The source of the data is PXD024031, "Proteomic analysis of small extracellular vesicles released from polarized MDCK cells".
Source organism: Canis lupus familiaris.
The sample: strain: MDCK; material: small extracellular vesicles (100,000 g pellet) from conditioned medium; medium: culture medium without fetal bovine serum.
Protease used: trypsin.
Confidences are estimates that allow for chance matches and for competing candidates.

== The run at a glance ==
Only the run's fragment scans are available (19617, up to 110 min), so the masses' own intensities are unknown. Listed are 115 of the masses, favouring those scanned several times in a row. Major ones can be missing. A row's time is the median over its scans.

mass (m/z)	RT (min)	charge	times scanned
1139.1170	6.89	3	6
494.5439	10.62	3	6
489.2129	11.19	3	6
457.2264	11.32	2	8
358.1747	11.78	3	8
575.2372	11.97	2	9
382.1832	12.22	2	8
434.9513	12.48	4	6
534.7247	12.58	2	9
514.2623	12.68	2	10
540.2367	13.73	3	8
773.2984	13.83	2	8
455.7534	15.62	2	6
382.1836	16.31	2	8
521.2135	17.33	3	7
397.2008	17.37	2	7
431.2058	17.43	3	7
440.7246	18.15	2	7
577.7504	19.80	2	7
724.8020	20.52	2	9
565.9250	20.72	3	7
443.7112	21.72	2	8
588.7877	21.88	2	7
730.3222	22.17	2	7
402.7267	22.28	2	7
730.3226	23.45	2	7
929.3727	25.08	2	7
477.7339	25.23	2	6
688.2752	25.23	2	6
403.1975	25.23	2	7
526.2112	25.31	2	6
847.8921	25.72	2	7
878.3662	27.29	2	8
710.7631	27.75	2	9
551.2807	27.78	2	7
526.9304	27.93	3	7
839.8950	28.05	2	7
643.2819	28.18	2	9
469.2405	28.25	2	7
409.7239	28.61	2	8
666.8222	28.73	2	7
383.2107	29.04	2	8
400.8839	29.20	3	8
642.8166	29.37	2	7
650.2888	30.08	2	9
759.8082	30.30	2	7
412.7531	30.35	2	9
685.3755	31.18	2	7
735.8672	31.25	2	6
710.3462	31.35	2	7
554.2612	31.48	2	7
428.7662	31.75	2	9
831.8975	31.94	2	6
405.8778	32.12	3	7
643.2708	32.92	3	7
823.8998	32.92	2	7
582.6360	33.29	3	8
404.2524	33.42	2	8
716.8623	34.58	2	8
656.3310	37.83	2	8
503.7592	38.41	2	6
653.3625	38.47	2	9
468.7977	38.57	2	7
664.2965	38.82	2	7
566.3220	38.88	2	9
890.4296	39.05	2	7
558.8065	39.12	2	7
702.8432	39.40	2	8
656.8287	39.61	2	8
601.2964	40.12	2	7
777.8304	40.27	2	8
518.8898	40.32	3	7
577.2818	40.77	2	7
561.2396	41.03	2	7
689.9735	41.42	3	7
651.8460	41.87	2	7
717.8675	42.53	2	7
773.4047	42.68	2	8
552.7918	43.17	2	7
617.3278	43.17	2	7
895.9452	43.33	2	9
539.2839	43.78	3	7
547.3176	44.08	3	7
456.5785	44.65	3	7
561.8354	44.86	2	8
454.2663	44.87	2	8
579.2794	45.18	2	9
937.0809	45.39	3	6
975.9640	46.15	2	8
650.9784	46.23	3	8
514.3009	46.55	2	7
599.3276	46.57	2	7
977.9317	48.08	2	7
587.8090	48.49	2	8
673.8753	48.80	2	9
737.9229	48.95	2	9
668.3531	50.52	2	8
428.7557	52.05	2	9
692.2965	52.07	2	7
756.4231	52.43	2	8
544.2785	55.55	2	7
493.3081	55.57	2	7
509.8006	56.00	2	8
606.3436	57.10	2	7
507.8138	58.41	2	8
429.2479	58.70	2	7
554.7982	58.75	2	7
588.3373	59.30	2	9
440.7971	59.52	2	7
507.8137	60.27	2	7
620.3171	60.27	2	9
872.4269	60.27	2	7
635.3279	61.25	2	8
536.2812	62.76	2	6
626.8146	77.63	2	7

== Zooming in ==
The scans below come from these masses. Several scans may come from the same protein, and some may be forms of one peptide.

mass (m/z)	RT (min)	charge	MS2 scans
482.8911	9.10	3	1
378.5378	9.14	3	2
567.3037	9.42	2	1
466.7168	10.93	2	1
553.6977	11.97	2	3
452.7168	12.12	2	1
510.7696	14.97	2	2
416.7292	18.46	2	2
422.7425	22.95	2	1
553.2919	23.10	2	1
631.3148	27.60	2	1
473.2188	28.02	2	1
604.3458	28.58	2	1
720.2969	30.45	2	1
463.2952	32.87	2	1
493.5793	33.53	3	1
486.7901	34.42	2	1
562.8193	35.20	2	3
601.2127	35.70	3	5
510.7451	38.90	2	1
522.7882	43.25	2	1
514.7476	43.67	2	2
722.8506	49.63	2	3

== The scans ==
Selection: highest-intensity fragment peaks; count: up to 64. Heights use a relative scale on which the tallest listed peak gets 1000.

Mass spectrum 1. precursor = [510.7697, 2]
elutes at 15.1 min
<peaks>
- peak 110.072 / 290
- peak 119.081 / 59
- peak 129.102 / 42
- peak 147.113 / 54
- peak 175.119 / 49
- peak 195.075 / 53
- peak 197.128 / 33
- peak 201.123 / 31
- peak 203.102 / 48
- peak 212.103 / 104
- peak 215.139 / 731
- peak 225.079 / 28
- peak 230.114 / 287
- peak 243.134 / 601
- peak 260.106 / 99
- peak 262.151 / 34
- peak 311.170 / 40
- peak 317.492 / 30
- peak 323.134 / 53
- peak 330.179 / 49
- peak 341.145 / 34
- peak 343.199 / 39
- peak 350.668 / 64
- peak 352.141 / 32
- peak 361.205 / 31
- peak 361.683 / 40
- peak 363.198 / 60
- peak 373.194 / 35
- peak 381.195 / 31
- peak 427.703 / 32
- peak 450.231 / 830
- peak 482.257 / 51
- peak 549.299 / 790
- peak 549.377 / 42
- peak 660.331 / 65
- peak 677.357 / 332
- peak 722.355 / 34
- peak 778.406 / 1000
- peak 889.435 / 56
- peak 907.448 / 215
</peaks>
Assigned peaks: y1 +R (175.119) | y2 +S (262.151) | y3 +T (363.198) | y4 +S (450.231) | y5 +V (549.299) | y6 +Q (677.357) | y7 +T (778.406) | y8 +E (907.448) | b2 +LE (243.134) | y6-17 (660.331) | y6-18^2 (330.179) | y7-17^2 (381.195) | y8-18 (889.435) | a2 (215.139) | TQ-18 internal (212.103) | TQ internal (230.114)
Top candidate: LETQVSTSR
Assignment confidence: very strong
Also possible: none

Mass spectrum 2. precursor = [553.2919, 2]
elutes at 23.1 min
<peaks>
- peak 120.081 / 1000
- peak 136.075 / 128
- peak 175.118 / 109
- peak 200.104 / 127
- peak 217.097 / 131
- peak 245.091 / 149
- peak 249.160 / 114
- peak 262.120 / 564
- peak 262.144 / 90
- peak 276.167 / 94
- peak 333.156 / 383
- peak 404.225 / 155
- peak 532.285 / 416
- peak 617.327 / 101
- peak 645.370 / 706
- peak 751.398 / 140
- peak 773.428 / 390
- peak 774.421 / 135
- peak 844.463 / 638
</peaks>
Assigned peaks: y1 +R (175.118) | y2 +T (276.167) | y3 +Q (404.225) | y4 +Q (532.285) | y5 +L (645.370) | y6 +Q (773.428) | y7 +A (844.463) | b2 +FN (262.120) | b3 +A (333.156) | b2-17 (245.091) | AQ internal (200.104) | F immonium (120.081)
Top candidate: FNAQLQQTR
Assignment confidence: very strong
Also possible: none

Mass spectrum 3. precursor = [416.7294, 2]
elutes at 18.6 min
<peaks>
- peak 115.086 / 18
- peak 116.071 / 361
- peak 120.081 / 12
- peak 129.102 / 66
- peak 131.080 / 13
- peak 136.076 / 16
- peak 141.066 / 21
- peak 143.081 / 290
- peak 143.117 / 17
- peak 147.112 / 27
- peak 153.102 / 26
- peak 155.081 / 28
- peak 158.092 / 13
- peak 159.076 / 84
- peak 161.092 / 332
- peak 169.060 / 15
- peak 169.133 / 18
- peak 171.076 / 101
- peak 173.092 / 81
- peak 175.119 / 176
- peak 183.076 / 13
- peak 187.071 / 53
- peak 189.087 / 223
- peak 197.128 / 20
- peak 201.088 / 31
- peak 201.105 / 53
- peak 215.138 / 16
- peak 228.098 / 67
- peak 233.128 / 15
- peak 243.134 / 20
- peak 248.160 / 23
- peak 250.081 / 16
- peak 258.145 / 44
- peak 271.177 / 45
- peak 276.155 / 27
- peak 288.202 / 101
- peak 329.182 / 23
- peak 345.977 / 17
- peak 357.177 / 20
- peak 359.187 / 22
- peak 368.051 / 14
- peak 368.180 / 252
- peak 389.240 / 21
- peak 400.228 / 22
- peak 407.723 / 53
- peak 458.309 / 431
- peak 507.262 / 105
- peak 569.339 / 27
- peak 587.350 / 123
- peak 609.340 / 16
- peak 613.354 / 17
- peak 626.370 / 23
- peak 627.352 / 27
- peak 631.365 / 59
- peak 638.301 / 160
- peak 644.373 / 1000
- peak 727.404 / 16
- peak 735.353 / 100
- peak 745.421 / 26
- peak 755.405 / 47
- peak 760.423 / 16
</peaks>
Assigned peaks: y1 +R (175.119) | y2 +I (288.202) | y4 +GI (458.309) | y5 +E (587.350) | y6 +G (644.373) | y7 +T (745.421) | b2 +ST (189.087) | y1-17 (158.092) | y2-17 (271.177) | y5-18 (569.339) | y6-17 (627.352) | y7-18 (727.404) | b2-18 (171.076) | b3-18 (228.098) | a2 (161.092) | prec-18^2 (407.723) | TG-28 internal (131.080) | TG-18 internal (141.066) | TG internal (159.076) | GE-18 internal (169.060) | GE internal (187.071) | GEGI internal (357.177)
Top candidate: STGEGIIR
Assignment confidence: very strong
Also possible: none

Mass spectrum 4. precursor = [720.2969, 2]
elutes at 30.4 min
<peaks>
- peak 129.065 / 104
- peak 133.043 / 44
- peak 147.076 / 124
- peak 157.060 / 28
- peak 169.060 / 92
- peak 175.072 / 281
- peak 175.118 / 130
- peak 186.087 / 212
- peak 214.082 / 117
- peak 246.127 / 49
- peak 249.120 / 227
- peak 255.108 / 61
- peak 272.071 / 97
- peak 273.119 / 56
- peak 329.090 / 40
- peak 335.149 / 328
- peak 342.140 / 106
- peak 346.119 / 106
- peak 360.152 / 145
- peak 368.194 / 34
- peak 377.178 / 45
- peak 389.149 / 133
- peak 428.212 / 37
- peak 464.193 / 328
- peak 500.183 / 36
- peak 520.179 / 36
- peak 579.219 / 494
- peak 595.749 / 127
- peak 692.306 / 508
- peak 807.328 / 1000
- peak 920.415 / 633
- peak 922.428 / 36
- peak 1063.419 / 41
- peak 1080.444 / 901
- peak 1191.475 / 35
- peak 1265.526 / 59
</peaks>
Assigned peaks: y1 +R (175.118) | y2 +C(+57.02) (335.149) | y3 +E (464.193) | y4 +D (579.219) | y5 +I (692.306) | y6 +D (807.328) | y7 +L (920.415) | y8 +C(+57.02) (1080.444) | y10 +GQ (1265.526) | b2 +SS (175.072) | b4 +GQ (360.152) | b5 +C(+57.02) (520.179) | y8-17 (1063.419) | y9-17 (1191.475) | y9-18^2 (595.749) | b2-18 (157.060) | b3-18 (214.082) | b4-18 (342.140) | a2 (147.076) | GQ internal (186.087) | SGQ-18 internal (255.108) | SGQ internal (273.119) | GQC(+57.02) internal (346.119) | C(+57.02)LD internal (389.149) | C(cam) immonium (133.043)
Top candidate: SSGQC(+57.02)LDIDEC(+57.02)R
Assignment confidence: very strong
Also possible: none

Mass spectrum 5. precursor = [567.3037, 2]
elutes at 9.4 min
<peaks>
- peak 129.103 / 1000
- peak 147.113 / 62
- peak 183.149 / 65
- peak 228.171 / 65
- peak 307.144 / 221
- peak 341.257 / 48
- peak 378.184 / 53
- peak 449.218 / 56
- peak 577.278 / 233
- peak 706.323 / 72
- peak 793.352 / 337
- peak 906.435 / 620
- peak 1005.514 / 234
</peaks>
Assigned peaks: y1 +K (147.113) | y2 +C(+57.02) (307.144) | y3 +A (378.184) | y4 +A (449.218) | y6 +GA (577.278) | y7 +E (706.323) | y8 +S (793.352) | y9 +L (906.435) | y10 +V (1005.514) | b2 +KV (228.171) | b3 +L (341.257) | y1-18 (129.103)
Top candidate: KVLSEGAAAC(+57.02)K
Assignment confidence: very strong
Also possible: none

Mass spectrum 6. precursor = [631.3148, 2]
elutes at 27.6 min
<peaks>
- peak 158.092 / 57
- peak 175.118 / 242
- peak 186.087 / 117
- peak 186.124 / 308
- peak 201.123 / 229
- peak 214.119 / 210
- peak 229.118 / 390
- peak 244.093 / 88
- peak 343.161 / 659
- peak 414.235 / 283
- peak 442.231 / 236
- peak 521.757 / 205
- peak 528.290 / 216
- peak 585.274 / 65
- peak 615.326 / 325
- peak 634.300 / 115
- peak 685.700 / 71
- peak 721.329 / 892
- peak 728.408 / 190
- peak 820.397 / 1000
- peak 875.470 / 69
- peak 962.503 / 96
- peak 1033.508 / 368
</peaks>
Assigned peaks: y1 +R (175.118) | y6 (634.300) | y7 +S (721.329) | y8 +V (820.397) | y10 +NV (1033.508) | b2 +VE (229.118) | b3 +N (343.161) | b4 +V (442.231) | y1-17 (158.092) | a2 (201.123) | a4 (414.235) | NV-28 internal (186.124) | NV internal (214.119) | EN internal (244.093)
Top candidate: VENVVSSSGPMR
Assignment confidence: very strong
Also possible: none

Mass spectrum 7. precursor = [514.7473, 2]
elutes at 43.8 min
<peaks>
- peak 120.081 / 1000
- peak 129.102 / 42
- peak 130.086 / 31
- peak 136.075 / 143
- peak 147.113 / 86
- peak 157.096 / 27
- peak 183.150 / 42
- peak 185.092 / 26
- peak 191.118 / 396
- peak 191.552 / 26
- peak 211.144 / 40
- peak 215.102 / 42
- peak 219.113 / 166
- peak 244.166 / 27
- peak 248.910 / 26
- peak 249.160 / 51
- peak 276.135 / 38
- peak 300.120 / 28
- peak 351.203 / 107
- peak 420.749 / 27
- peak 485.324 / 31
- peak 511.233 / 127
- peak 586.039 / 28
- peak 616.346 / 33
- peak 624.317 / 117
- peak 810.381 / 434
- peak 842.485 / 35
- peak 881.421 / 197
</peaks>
Assigned peaks: y1 +K (147.113) | y3 +GF (351.203) | y4 +C(+57.02) (511.233) | y5 +I (624.317) | y7 +GE (810.381) | y8 +A (881.421) | b2 +FA (219.113) | b3 +G (276.135) | y1-18 (129.102) | y1-17 (130.086) | a2 (191.118) | F immonium (120.081)
Top candidate: FAGEIC(+57.02)GFK
Assignment confidence: very strong
Also possible: none

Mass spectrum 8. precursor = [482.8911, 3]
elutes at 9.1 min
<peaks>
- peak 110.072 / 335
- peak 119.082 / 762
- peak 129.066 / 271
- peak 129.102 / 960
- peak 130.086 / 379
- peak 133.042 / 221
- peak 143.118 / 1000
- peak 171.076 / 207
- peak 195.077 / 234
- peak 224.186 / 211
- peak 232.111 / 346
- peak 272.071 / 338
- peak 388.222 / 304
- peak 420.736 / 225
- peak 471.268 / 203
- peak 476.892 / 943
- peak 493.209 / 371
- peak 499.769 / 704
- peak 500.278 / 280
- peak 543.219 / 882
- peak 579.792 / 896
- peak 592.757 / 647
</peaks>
Assigned peaks: y4 (388.222) | y8^2 (420.736) | y9^2 +T (471.268) | y10^2 +G (499.769) | y11^2 +C(+57.02) (579.792) | y1-18 (129.102) | y1-17 (130.086) | b2-17 (272.071) | prec-18^3 (476.892) | C(cam) immonium (133.042)
Top candidate: QC(+57.02)C(+57.02)GTRPQAPSGK
Assignment confidence: strong
Also possible: none

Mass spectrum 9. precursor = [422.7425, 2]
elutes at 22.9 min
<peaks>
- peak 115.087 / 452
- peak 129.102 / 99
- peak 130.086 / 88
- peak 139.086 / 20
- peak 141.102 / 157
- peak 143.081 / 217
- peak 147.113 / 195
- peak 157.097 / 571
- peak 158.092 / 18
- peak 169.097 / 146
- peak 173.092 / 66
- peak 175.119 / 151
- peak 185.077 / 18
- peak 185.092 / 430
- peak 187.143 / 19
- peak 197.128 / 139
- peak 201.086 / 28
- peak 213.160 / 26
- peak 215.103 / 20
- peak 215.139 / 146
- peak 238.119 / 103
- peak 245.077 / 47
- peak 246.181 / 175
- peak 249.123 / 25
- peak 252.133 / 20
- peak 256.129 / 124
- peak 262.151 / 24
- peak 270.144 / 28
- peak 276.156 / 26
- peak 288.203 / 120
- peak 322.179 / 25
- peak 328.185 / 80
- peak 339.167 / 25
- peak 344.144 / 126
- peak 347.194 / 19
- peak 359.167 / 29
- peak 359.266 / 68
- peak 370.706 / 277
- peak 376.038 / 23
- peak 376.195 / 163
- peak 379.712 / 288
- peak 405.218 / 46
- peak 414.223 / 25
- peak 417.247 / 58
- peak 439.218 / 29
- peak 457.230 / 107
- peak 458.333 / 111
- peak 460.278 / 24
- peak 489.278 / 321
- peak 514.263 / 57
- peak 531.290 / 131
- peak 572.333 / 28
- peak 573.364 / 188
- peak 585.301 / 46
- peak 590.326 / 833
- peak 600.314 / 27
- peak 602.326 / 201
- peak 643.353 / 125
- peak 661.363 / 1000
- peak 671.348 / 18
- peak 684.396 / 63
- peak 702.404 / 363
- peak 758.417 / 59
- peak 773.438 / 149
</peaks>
Assigned peaks: y1 +K (147.113) | y2 +V (246.181) | y3 +L (359.266) | y4 +V (458.333) | y5 +D (573.364) | y6 +E (702.404) | y7 +A (773.438) | b2 +AA (143.081) | y1-18 (129.102) | y1-17 (130.086) | y6-18 (684.396) | a2 (115.087) | DVL internal (328.185) | EDV internal (344.144) | EDVL internal (457.230)
Top candidate: AAEDVLVK
Assignment confidence: very strong
Also possible: none

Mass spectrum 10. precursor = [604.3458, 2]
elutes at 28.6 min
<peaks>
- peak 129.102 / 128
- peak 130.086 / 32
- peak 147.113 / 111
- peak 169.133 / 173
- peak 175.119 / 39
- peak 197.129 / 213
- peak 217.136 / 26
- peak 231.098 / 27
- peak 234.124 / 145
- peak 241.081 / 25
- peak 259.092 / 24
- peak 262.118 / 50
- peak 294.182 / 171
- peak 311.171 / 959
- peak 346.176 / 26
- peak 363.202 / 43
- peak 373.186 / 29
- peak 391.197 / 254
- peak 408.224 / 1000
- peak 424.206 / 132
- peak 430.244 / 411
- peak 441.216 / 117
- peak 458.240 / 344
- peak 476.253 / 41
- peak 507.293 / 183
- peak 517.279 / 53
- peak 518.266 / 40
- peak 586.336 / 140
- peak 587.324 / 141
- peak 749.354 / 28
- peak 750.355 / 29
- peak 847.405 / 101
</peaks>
Assigned peaks: none made
Top candidate: unknown

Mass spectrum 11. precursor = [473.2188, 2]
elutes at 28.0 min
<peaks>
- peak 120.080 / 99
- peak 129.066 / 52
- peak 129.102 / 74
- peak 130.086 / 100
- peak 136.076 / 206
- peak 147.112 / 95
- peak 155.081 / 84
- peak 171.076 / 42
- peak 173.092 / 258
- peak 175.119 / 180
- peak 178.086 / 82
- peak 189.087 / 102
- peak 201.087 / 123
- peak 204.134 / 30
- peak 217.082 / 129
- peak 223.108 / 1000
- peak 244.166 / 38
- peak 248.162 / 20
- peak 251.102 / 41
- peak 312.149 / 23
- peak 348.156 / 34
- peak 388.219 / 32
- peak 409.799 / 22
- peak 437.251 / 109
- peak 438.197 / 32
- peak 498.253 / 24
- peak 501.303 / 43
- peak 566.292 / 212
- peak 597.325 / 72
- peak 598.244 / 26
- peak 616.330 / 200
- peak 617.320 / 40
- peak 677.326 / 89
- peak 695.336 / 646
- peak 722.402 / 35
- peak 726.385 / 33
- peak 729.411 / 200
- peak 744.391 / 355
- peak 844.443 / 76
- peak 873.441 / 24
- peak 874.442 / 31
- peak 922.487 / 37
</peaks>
Assigned peaks: y1 +R (175.119) | y3 +YV (437.251) | y4 +E (566.292) | y5 +E (695.336) | b2 +SY (251.102) | y5-18 (677.326) | a2 (223.108) | Y immonium (136.076)
Top candidate: SYEEYVR
Assignment confidence: strong
Also possible: none
Probably co-isolated: TDIDISGPK, 2+, precursor 473.25. Ions: y1 (147.112) | b2 (217.082) | y2 (244.166) | y4 (388.219) | y5 (501.303) | y6 (616.330) | y7 (729.411) | y8 (844.443)

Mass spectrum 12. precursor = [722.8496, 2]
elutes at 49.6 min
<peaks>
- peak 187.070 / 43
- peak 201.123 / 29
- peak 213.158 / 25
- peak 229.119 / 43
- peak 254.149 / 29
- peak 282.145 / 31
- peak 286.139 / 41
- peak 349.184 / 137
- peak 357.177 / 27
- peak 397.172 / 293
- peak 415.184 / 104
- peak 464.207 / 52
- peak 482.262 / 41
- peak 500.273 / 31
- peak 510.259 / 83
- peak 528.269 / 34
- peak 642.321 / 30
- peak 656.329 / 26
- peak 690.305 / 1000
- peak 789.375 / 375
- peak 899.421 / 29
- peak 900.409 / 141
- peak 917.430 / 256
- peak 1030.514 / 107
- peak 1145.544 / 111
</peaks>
Assigned peaks: y3 +SSR (349.184) | y4 +D (464.207) | y6 +PE (690.305) | y7 +V (789.375) | y8 +Q (917.430) | y9 +L (1030.514) | y10 +D (1145.544) | b2 +EG (187.070) | b4 +LD (415.184) | b5 +L (528.269) | b6 +Q (656.329) | y8-18 (899.421) | y8-17 (900.409) | b3-18 (282.145) | b4-18 (397.172) | b5-18 (510.259) | a5 (500.273) | LD-28 internal (201.123) | LD internal (229.119) | GLD internal (286.139) | DLQ internal (357.177)
Top candidate: EGLDLQVPEDSSR
Assignment confidence: very strong
Also possible: none

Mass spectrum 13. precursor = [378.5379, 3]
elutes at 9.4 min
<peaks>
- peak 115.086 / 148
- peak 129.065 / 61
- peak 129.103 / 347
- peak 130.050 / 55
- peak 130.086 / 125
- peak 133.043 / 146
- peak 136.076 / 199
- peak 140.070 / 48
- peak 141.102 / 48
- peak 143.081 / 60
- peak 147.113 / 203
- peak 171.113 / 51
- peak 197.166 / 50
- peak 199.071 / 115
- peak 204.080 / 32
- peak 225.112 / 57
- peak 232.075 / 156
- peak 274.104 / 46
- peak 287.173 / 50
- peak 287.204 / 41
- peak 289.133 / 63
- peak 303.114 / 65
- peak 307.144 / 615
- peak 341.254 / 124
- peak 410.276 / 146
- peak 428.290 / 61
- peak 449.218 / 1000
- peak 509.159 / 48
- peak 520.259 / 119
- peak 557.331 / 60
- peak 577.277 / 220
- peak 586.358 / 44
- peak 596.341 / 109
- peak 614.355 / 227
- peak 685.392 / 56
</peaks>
The same neutral mass as scan 5, in a different charge state and at about the same time. Shared peaks include scan 5's b3, y1, y2, y4 and y6.
Assigned peaks: y1 +K (147.113) | y2 +C(+57.02) (307.144) | y4 +AA (449.218) | y4^2 (225.112) | y5 +A (520.259) | y6 +G (577.277) | b3 +KVL (341.254) | b4 +S (428.290) | b5 +E (557.331) | b6 +G (614.355) | b7 +A (685.392) | y1-18 (129.103) | y1-17 (130.086) | y2-18 (289.133) | b4-18 (410.276) | b6-18 (596.341) | a6 (586.358) | AA-28 internal (115.086) | GA internal (129.065) | AA internal (143.081) | AC(+57.02)-28 internal (204.080) | AC(+57.02) internal (232.075) | SEG internal (274.104) | AAC(+57.02) internal (303.114) | C(cam) immonium (133.043)
Top candidate: KVLSEGAAAC(+57.02)K
Assignment confidence: very strong
Also possible: none

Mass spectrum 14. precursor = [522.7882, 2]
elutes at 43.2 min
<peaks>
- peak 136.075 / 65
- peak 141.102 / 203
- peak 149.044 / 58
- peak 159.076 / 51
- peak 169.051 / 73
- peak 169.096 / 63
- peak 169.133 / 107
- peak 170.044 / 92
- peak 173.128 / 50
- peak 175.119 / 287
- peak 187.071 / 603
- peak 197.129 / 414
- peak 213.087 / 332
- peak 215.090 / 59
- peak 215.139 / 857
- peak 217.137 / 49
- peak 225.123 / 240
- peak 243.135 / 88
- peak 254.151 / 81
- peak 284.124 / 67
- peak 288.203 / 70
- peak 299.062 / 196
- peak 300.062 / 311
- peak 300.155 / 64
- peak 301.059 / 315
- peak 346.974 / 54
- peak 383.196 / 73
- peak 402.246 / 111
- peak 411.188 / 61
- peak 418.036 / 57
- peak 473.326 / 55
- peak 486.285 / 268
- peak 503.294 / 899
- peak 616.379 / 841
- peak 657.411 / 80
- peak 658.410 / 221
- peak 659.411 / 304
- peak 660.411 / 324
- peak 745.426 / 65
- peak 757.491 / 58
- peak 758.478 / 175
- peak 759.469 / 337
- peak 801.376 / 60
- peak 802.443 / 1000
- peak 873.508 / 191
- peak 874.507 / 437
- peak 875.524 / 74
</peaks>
Assigned peaks: y1 +R (175.119) | y2 +L (288.203) | y3 +N (402.246) | y4 +T (503.294) | y5 +I (616.379) | y6 +E (745.426) | y7 +G (802.443) | b2 +EL (243.135) | b3 +G (300.155) | b2-18 (225.123) | b4-18 (411.188) | a2 (215.139) | GE-28 internal (159.076) | GE internal (187.071)
Top candidate: ELGEITNLR
Assignment confidence: very strong
Also possible: none

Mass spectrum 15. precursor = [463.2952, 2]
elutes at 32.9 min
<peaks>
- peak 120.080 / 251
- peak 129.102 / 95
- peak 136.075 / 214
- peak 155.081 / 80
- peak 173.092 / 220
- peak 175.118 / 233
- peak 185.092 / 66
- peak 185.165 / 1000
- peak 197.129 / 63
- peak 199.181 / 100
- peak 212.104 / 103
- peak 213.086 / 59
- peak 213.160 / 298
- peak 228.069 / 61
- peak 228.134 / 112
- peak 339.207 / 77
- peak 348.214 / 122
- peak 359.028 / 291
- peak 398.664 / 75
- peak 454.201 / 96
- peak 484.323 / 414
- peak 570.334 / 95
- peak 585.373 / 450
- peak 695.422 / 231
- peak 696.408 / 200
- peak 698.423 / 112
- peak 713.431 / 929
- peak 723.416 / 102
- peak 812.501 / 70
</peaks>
Assigned peaks: y1 +R (175.118) | y4 +PVL (484.323) | y5 +T (585.373) | y6 +Q (713.431) | y7 +V (812.501) | b2 +LV (213.160) | y6-18 (695.422) | y6-17 (696.408) | y6-18^2 (348.214) | a2 (185.165) | PV internal (197.129) | VQ internal (228.134)
Top candidate: LVQTPVLR
Assignment confidence: very strong
Also possible: none

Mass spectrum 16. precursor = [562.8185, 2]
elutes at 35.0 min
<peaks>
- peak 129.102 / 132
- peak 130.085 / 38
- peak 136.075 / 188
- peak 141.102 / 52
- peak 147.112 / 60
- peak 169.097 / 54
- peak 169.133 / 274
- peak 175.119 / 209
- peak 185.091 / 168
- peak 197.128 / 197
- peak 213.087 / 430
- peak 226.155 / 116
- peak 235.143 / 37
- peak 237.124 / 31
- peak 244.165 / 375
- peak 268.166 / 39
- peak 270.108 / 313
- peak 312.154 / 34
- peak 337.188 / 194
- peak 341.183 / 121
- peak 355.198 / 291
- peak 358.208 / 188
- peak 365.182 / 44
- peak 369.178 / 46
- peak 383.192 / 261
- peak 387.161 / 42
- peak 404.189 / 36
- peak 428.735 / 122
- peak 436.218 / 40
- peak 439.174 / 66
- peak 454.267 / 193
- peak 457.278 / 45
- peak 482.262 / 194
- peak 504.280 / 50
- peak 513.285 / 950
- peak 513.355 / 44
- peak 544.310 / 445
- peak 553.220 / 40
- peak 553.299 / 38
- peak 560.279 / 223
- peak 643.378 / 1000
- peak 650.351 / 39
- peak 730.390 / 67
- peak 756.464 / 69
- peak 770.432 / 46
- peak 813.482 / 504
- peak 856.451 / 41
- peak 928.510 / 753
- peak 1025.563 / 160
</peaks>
Assigned peaks: y1 +K (147.112) | y2 +P (244.165) | y3 +N (358.208) | y4 +V (457.278) | y5 +S (544.310) | y6 +V (643.378) | y7 +I (756.464) | y8 +G (813.482) | y9 +D (928.510) | y10 +P (1025.563) | y10^2 (513.285) | b2 +VP (197.128) | b3 +D (312.154) | b4 +G (369.178) | b5 +I (482.262) | y1-18 (129.102) | y1-17 (130.085) | y2-18 (226.155) | y3-17 (341.183) | y10-18^2 (504.280) | b7-18 (650.351) | a2 (169.133) | a5 (454.267) | PD-28 internal (185.091) | PD internal (213.087) | PDG internal (270.108) | PDGI internal (383.192)
Top candidate: VPDGIVSVNPK
Assignment confidence: very strong
Also possible: none

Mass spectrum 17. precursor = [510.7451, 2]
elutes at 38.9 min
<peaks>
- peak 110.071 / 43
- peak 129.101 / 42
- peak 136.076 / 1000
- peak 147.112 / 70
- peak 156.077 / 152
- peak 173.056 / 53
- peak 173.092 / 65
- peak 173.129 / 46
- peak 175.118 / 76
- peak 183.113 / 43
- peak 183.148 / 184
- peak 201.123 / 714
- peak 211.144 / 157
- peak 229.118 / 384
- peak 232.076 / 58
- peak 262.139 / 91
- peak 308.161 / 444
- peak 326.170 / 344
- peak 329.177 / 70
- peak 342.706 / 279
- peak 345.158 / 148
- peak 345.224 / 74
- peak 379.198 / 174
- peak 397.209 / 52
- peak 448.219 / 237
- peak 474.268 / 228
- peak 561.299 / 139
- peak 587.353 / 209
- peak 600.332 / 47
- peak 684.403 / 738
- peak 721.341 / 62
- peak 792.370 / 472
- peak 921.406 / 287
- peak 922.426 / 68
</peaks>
Assigned peaks: y1 +K (147.112) | y2 +D (262.139) | y3 +W (448.219) | y4 +L (561.299) | y5 +C(+57.02) (721.341) | y6 +A (792.370) | y7 +E (921.406) | b2 +VE (229.118) | y1-18 (129.101) | a2 (201.123) | AC(+57.02)L internal (345.158)
Top candidate: VEAC(+57.02)LWDK
Assignment confidence: very strong
Also possible: none
Probably co-isolated: GDYPLEAVR, 2+, precursor 510.26. Ions: b2 (173.056) | y1 (175.118) | y3 (345.224) | y4 (474.268) | y5 (587.353) | y6 (684.403)

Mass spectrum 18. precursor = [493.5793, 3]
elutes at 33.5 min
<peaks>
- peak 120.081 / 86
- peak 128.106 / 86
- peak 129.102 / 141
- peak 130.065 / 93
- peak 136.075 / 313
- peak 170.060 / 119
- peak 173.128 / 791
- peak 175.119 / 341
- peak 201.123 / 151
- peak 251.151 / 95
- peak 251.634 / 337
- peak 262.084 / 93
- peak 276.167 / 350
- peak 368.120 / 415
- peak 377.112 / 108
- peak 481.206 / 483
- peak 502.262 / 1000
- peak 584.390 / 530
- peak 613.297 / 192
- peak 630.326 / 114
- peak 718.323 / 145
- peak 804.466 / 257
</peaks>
Assigned peaks: y1 +R (175.119) | y2 +T (276.167) | y4 +PE (502.262) | y4^2 (251.634) | y5 +Q (630.326) | b3 +DDH (368.120) | b4 +I (481.206) | y5-17 (613.297) | b7-18 (718.323) | HI internal (251.151)
Top candidate: DDHIPGTLQPETR
Assignment confidence: very strong
Also possible: none

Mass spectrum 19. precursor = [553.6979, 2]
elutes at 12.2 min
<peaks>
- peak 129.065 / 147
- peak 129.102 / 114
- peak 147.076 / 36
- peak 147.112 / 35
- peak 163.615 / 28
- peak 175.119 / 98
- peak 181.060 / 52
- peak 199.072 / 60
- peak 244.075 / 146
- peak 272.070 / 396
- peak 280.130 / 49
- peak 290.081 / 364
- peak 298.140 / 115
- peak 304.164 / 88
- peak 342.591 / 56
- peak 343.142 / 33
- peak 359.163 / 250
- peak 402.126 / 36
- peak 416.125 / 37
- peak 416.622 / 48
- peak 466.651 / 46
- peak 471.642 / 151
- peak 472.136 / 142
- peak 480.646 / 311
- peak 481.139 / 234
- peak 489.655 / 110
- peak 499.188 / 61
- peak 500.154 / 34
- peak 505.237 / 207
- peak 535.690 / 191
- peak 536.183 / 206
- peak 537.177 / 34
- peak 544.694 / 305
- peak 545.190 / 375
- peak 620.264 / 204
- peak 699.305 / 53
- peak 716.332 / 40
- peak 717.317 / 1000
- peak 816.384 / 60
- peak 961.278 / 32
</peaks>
Assigned peaks: none made
Top candidate: no reliable match

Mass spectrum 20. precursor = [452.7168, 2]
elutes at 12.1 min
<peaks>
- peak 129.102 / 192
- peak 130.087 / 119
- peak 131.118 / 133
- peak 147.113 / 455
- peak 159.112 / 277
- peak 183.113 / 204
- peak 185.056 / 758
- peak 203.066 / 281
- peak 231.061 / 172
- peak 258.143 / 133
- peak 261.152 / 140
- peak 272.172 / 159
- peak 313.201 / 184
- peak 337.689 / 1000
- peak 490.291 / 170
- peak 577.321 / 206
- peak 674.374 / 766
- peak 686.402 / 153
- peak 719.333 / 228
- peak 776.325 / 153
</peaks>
Assigned peaks: y1 +K (147.113) | y4 +TIE (490.291) | y5 +S (577.321) | y6 +P (674.374) | y6^2 (337.689) | b2 +DD (231.061) | y1-18 (129.102) | y1-17 (130.087) | y2-18 (258.143) | a2 (203.066)
Top candidate: DDPSTIEK
Assignment confidence: strong
Also possible: none

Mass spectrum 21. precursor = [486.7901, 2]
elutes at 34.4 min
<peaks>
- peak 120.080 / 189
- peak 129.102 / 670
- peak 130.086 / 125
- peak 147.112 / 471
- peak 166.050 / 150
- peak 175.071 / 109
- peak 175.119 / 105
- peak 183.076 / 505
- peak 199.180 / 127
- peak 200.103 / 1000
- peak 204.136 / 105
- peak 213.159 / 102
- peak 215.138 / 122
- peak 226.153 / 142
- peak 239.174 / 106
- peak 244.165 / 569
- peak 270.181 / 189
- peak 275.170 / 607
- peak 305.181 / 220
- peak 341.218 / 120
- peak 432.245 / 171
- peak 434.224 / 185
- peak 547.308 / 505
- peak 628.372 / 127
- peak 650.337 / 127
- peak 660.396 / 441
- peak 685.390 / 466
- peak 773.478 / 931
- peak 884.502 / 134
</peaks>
Assigned peaks: y1 +K (147.112) | y3 +SA (305.181) | y4 +E (434.224) | y5 +L (547.308) | y6 +L (660.396) | y7 +L (773.478) | b2 +AQ (200.103) | y1-18 (129.102) | y1-17 (130.086) | y8-17 (884.502) | b2-17 (183.076)
Top candidate: AQLLLESAK
Assignment confidence: very strong
Also possible: none

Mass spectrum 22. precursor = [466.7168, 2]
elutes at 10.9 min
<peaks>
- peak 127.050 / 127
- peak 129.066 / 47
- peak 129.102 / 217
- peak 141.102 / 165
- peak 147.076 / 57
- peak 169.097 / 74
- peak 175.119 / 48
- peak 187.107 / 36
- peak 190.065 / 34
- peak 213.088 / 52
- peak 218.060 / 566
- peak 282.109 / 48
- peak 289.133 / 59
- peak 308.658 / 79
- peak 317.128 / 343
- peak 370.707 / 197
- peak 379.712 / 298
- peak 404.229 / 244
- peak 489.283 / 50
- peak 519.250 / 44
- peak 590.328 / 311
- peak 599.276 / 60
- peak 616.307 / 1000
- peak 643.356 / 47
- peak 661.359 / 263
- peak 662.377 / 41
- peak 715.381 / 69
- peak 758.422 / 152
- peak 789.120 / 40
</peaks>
Assigned peaks: y1 +R (175.119) | y3 +QT (404.229) | y4 +D (519.250) | y5 +P (616.307) | y5^2 (308.658) | y6 +V (715.381) | b2 +C(+57.02)G (218.060) | b3 +V (317.128) | y5-17 (599.276) | a2 (190.065) | a3 (289.133) | PD internal (213.088)
Top candidate: C(+57.02)GVPDQTR
Assignment confidence: very strong
Also possible: none

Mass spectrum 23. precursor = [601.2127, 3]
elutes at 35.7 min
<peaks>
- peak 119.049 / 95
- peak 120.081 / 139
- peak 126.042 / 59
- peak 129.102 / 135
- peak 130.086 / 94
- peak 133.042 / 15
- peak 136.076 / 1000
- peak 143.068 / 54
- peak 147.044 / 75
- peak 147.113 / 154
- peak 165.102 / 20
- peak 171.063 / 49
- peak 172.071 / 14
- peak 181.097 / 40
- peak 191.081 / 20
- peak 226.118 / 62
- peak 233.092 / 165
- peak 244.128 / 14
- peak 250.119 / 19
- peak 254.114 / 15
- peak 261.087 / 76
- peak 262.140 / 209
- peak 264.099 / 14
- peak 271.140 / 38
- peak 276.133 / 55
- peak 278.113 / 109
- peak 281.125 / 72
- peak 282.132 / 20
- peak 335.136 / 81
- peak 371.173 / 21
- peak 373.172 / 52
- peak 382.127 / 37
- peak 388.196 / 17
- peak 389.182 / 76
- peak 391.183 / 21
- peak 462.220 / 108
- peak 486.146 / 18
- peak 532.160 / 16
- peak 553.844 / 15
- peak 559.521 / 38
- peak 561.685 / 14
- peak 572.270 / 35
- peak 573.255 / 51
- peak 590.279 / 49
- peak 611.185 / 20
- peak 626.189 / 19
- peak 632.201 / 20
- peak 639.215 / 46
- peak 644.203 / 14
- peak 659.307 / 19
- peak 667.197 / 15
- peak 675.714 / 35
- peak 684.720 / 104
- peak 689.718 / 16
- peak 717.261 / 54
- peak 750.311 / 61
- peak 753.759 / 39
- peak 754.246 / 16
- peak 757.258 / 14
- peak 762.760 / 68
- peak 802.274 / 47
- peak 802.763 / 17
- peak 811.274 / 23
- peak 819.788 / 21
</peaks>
Assigned peaks: none made
Top candidate: no reliable match

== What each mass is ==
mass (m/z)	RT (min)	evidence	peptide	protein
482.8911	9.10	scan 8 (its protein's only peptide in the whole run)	QC(+57.02)C(+57.02)GTRPQAPSGK	SLC30A1 (rests on one peptide)
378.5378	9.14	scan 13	KVLSEGAAAC(+57.02)K	IFI30
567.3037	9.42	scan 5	KVLSEGAAAC(+57.02)K	IFI30
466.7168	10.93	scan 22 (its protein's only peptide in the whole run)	C(+57.02)GVPDQTR	MMP16 (rests on one peptide)
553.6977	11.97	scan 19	not assigned	-
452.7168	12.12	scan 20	DDPSTIEK	CDC42
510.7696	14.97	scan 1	LETQVSTSR	LAMB3
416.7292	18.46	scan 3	STGEGIIR	Calsyntenin-1 (A0A8P0NN98)
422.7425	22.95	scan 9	AAEDVLVK	Calsyntenin-1 (A0A8P0NN98)
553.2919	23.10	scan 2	FNAQLQQTR	LAMB3
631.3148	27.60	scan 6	VENVVSSSGPMR	LAMB3
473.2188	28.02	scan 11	SYEEYVR	ATP1B1
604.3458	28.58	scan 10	not assigned	-
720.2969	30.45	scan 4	SSGQC(+57.02)LDIDEC(+57.02)R	FBLN5
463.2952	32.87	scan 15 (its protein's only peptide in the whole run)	LVQTPVLR	Cadherin EGF LAG seven-pass G-type receptor 2 (A0A8C0NDI5) (rests on one peptide)
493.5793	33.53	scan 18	DDHIPGTLQPETR	LAMB2
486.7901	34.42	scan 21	AQLLLESAK	HS6ST1
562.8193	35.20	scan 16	VPDGIVSVNPK	Calsyntenin-1 (A0A8P0NN98)
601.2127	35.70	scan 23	not assigned	-
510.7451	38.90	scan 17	VEAC(+57.02)LWDK	IFI30
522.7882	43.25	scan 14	ELGEITNLR	LAMB3
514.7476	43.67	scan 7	FAGEIC(+57.02)GFK	Calsyntenin-1 (A0A8P0NN98)
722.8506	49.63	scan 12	EGLDLQVPEDSSR	Calsyntenin-1 (A0A8P0NN98)

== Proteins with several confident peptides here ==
- Scans 1, 2, 6 and 14: 4 peptides of Laminin subunit beta-3 (LAMB3, A0A8C0SZC7). These scans cover residues 82-93, 210-218, 842-850 and 870-878 of its 1172 residues.
- Scans 3, 7, 9, 12 and 16: 5 peptides of Calsyntenin-1 (LOC479600, A0A8P0NN98). These scans cover residues 102-110, 126-133, 269-276, 395-405 and 585-597 of its 1034 residues.
- Scans 5, 13 and 17: 2 peptides of Gamma-interferon-inducible lysosomal thiol reductase (IFI30, A0A8C0S129). These scans cover residues 35-45 and 130-137 of its 251 residues.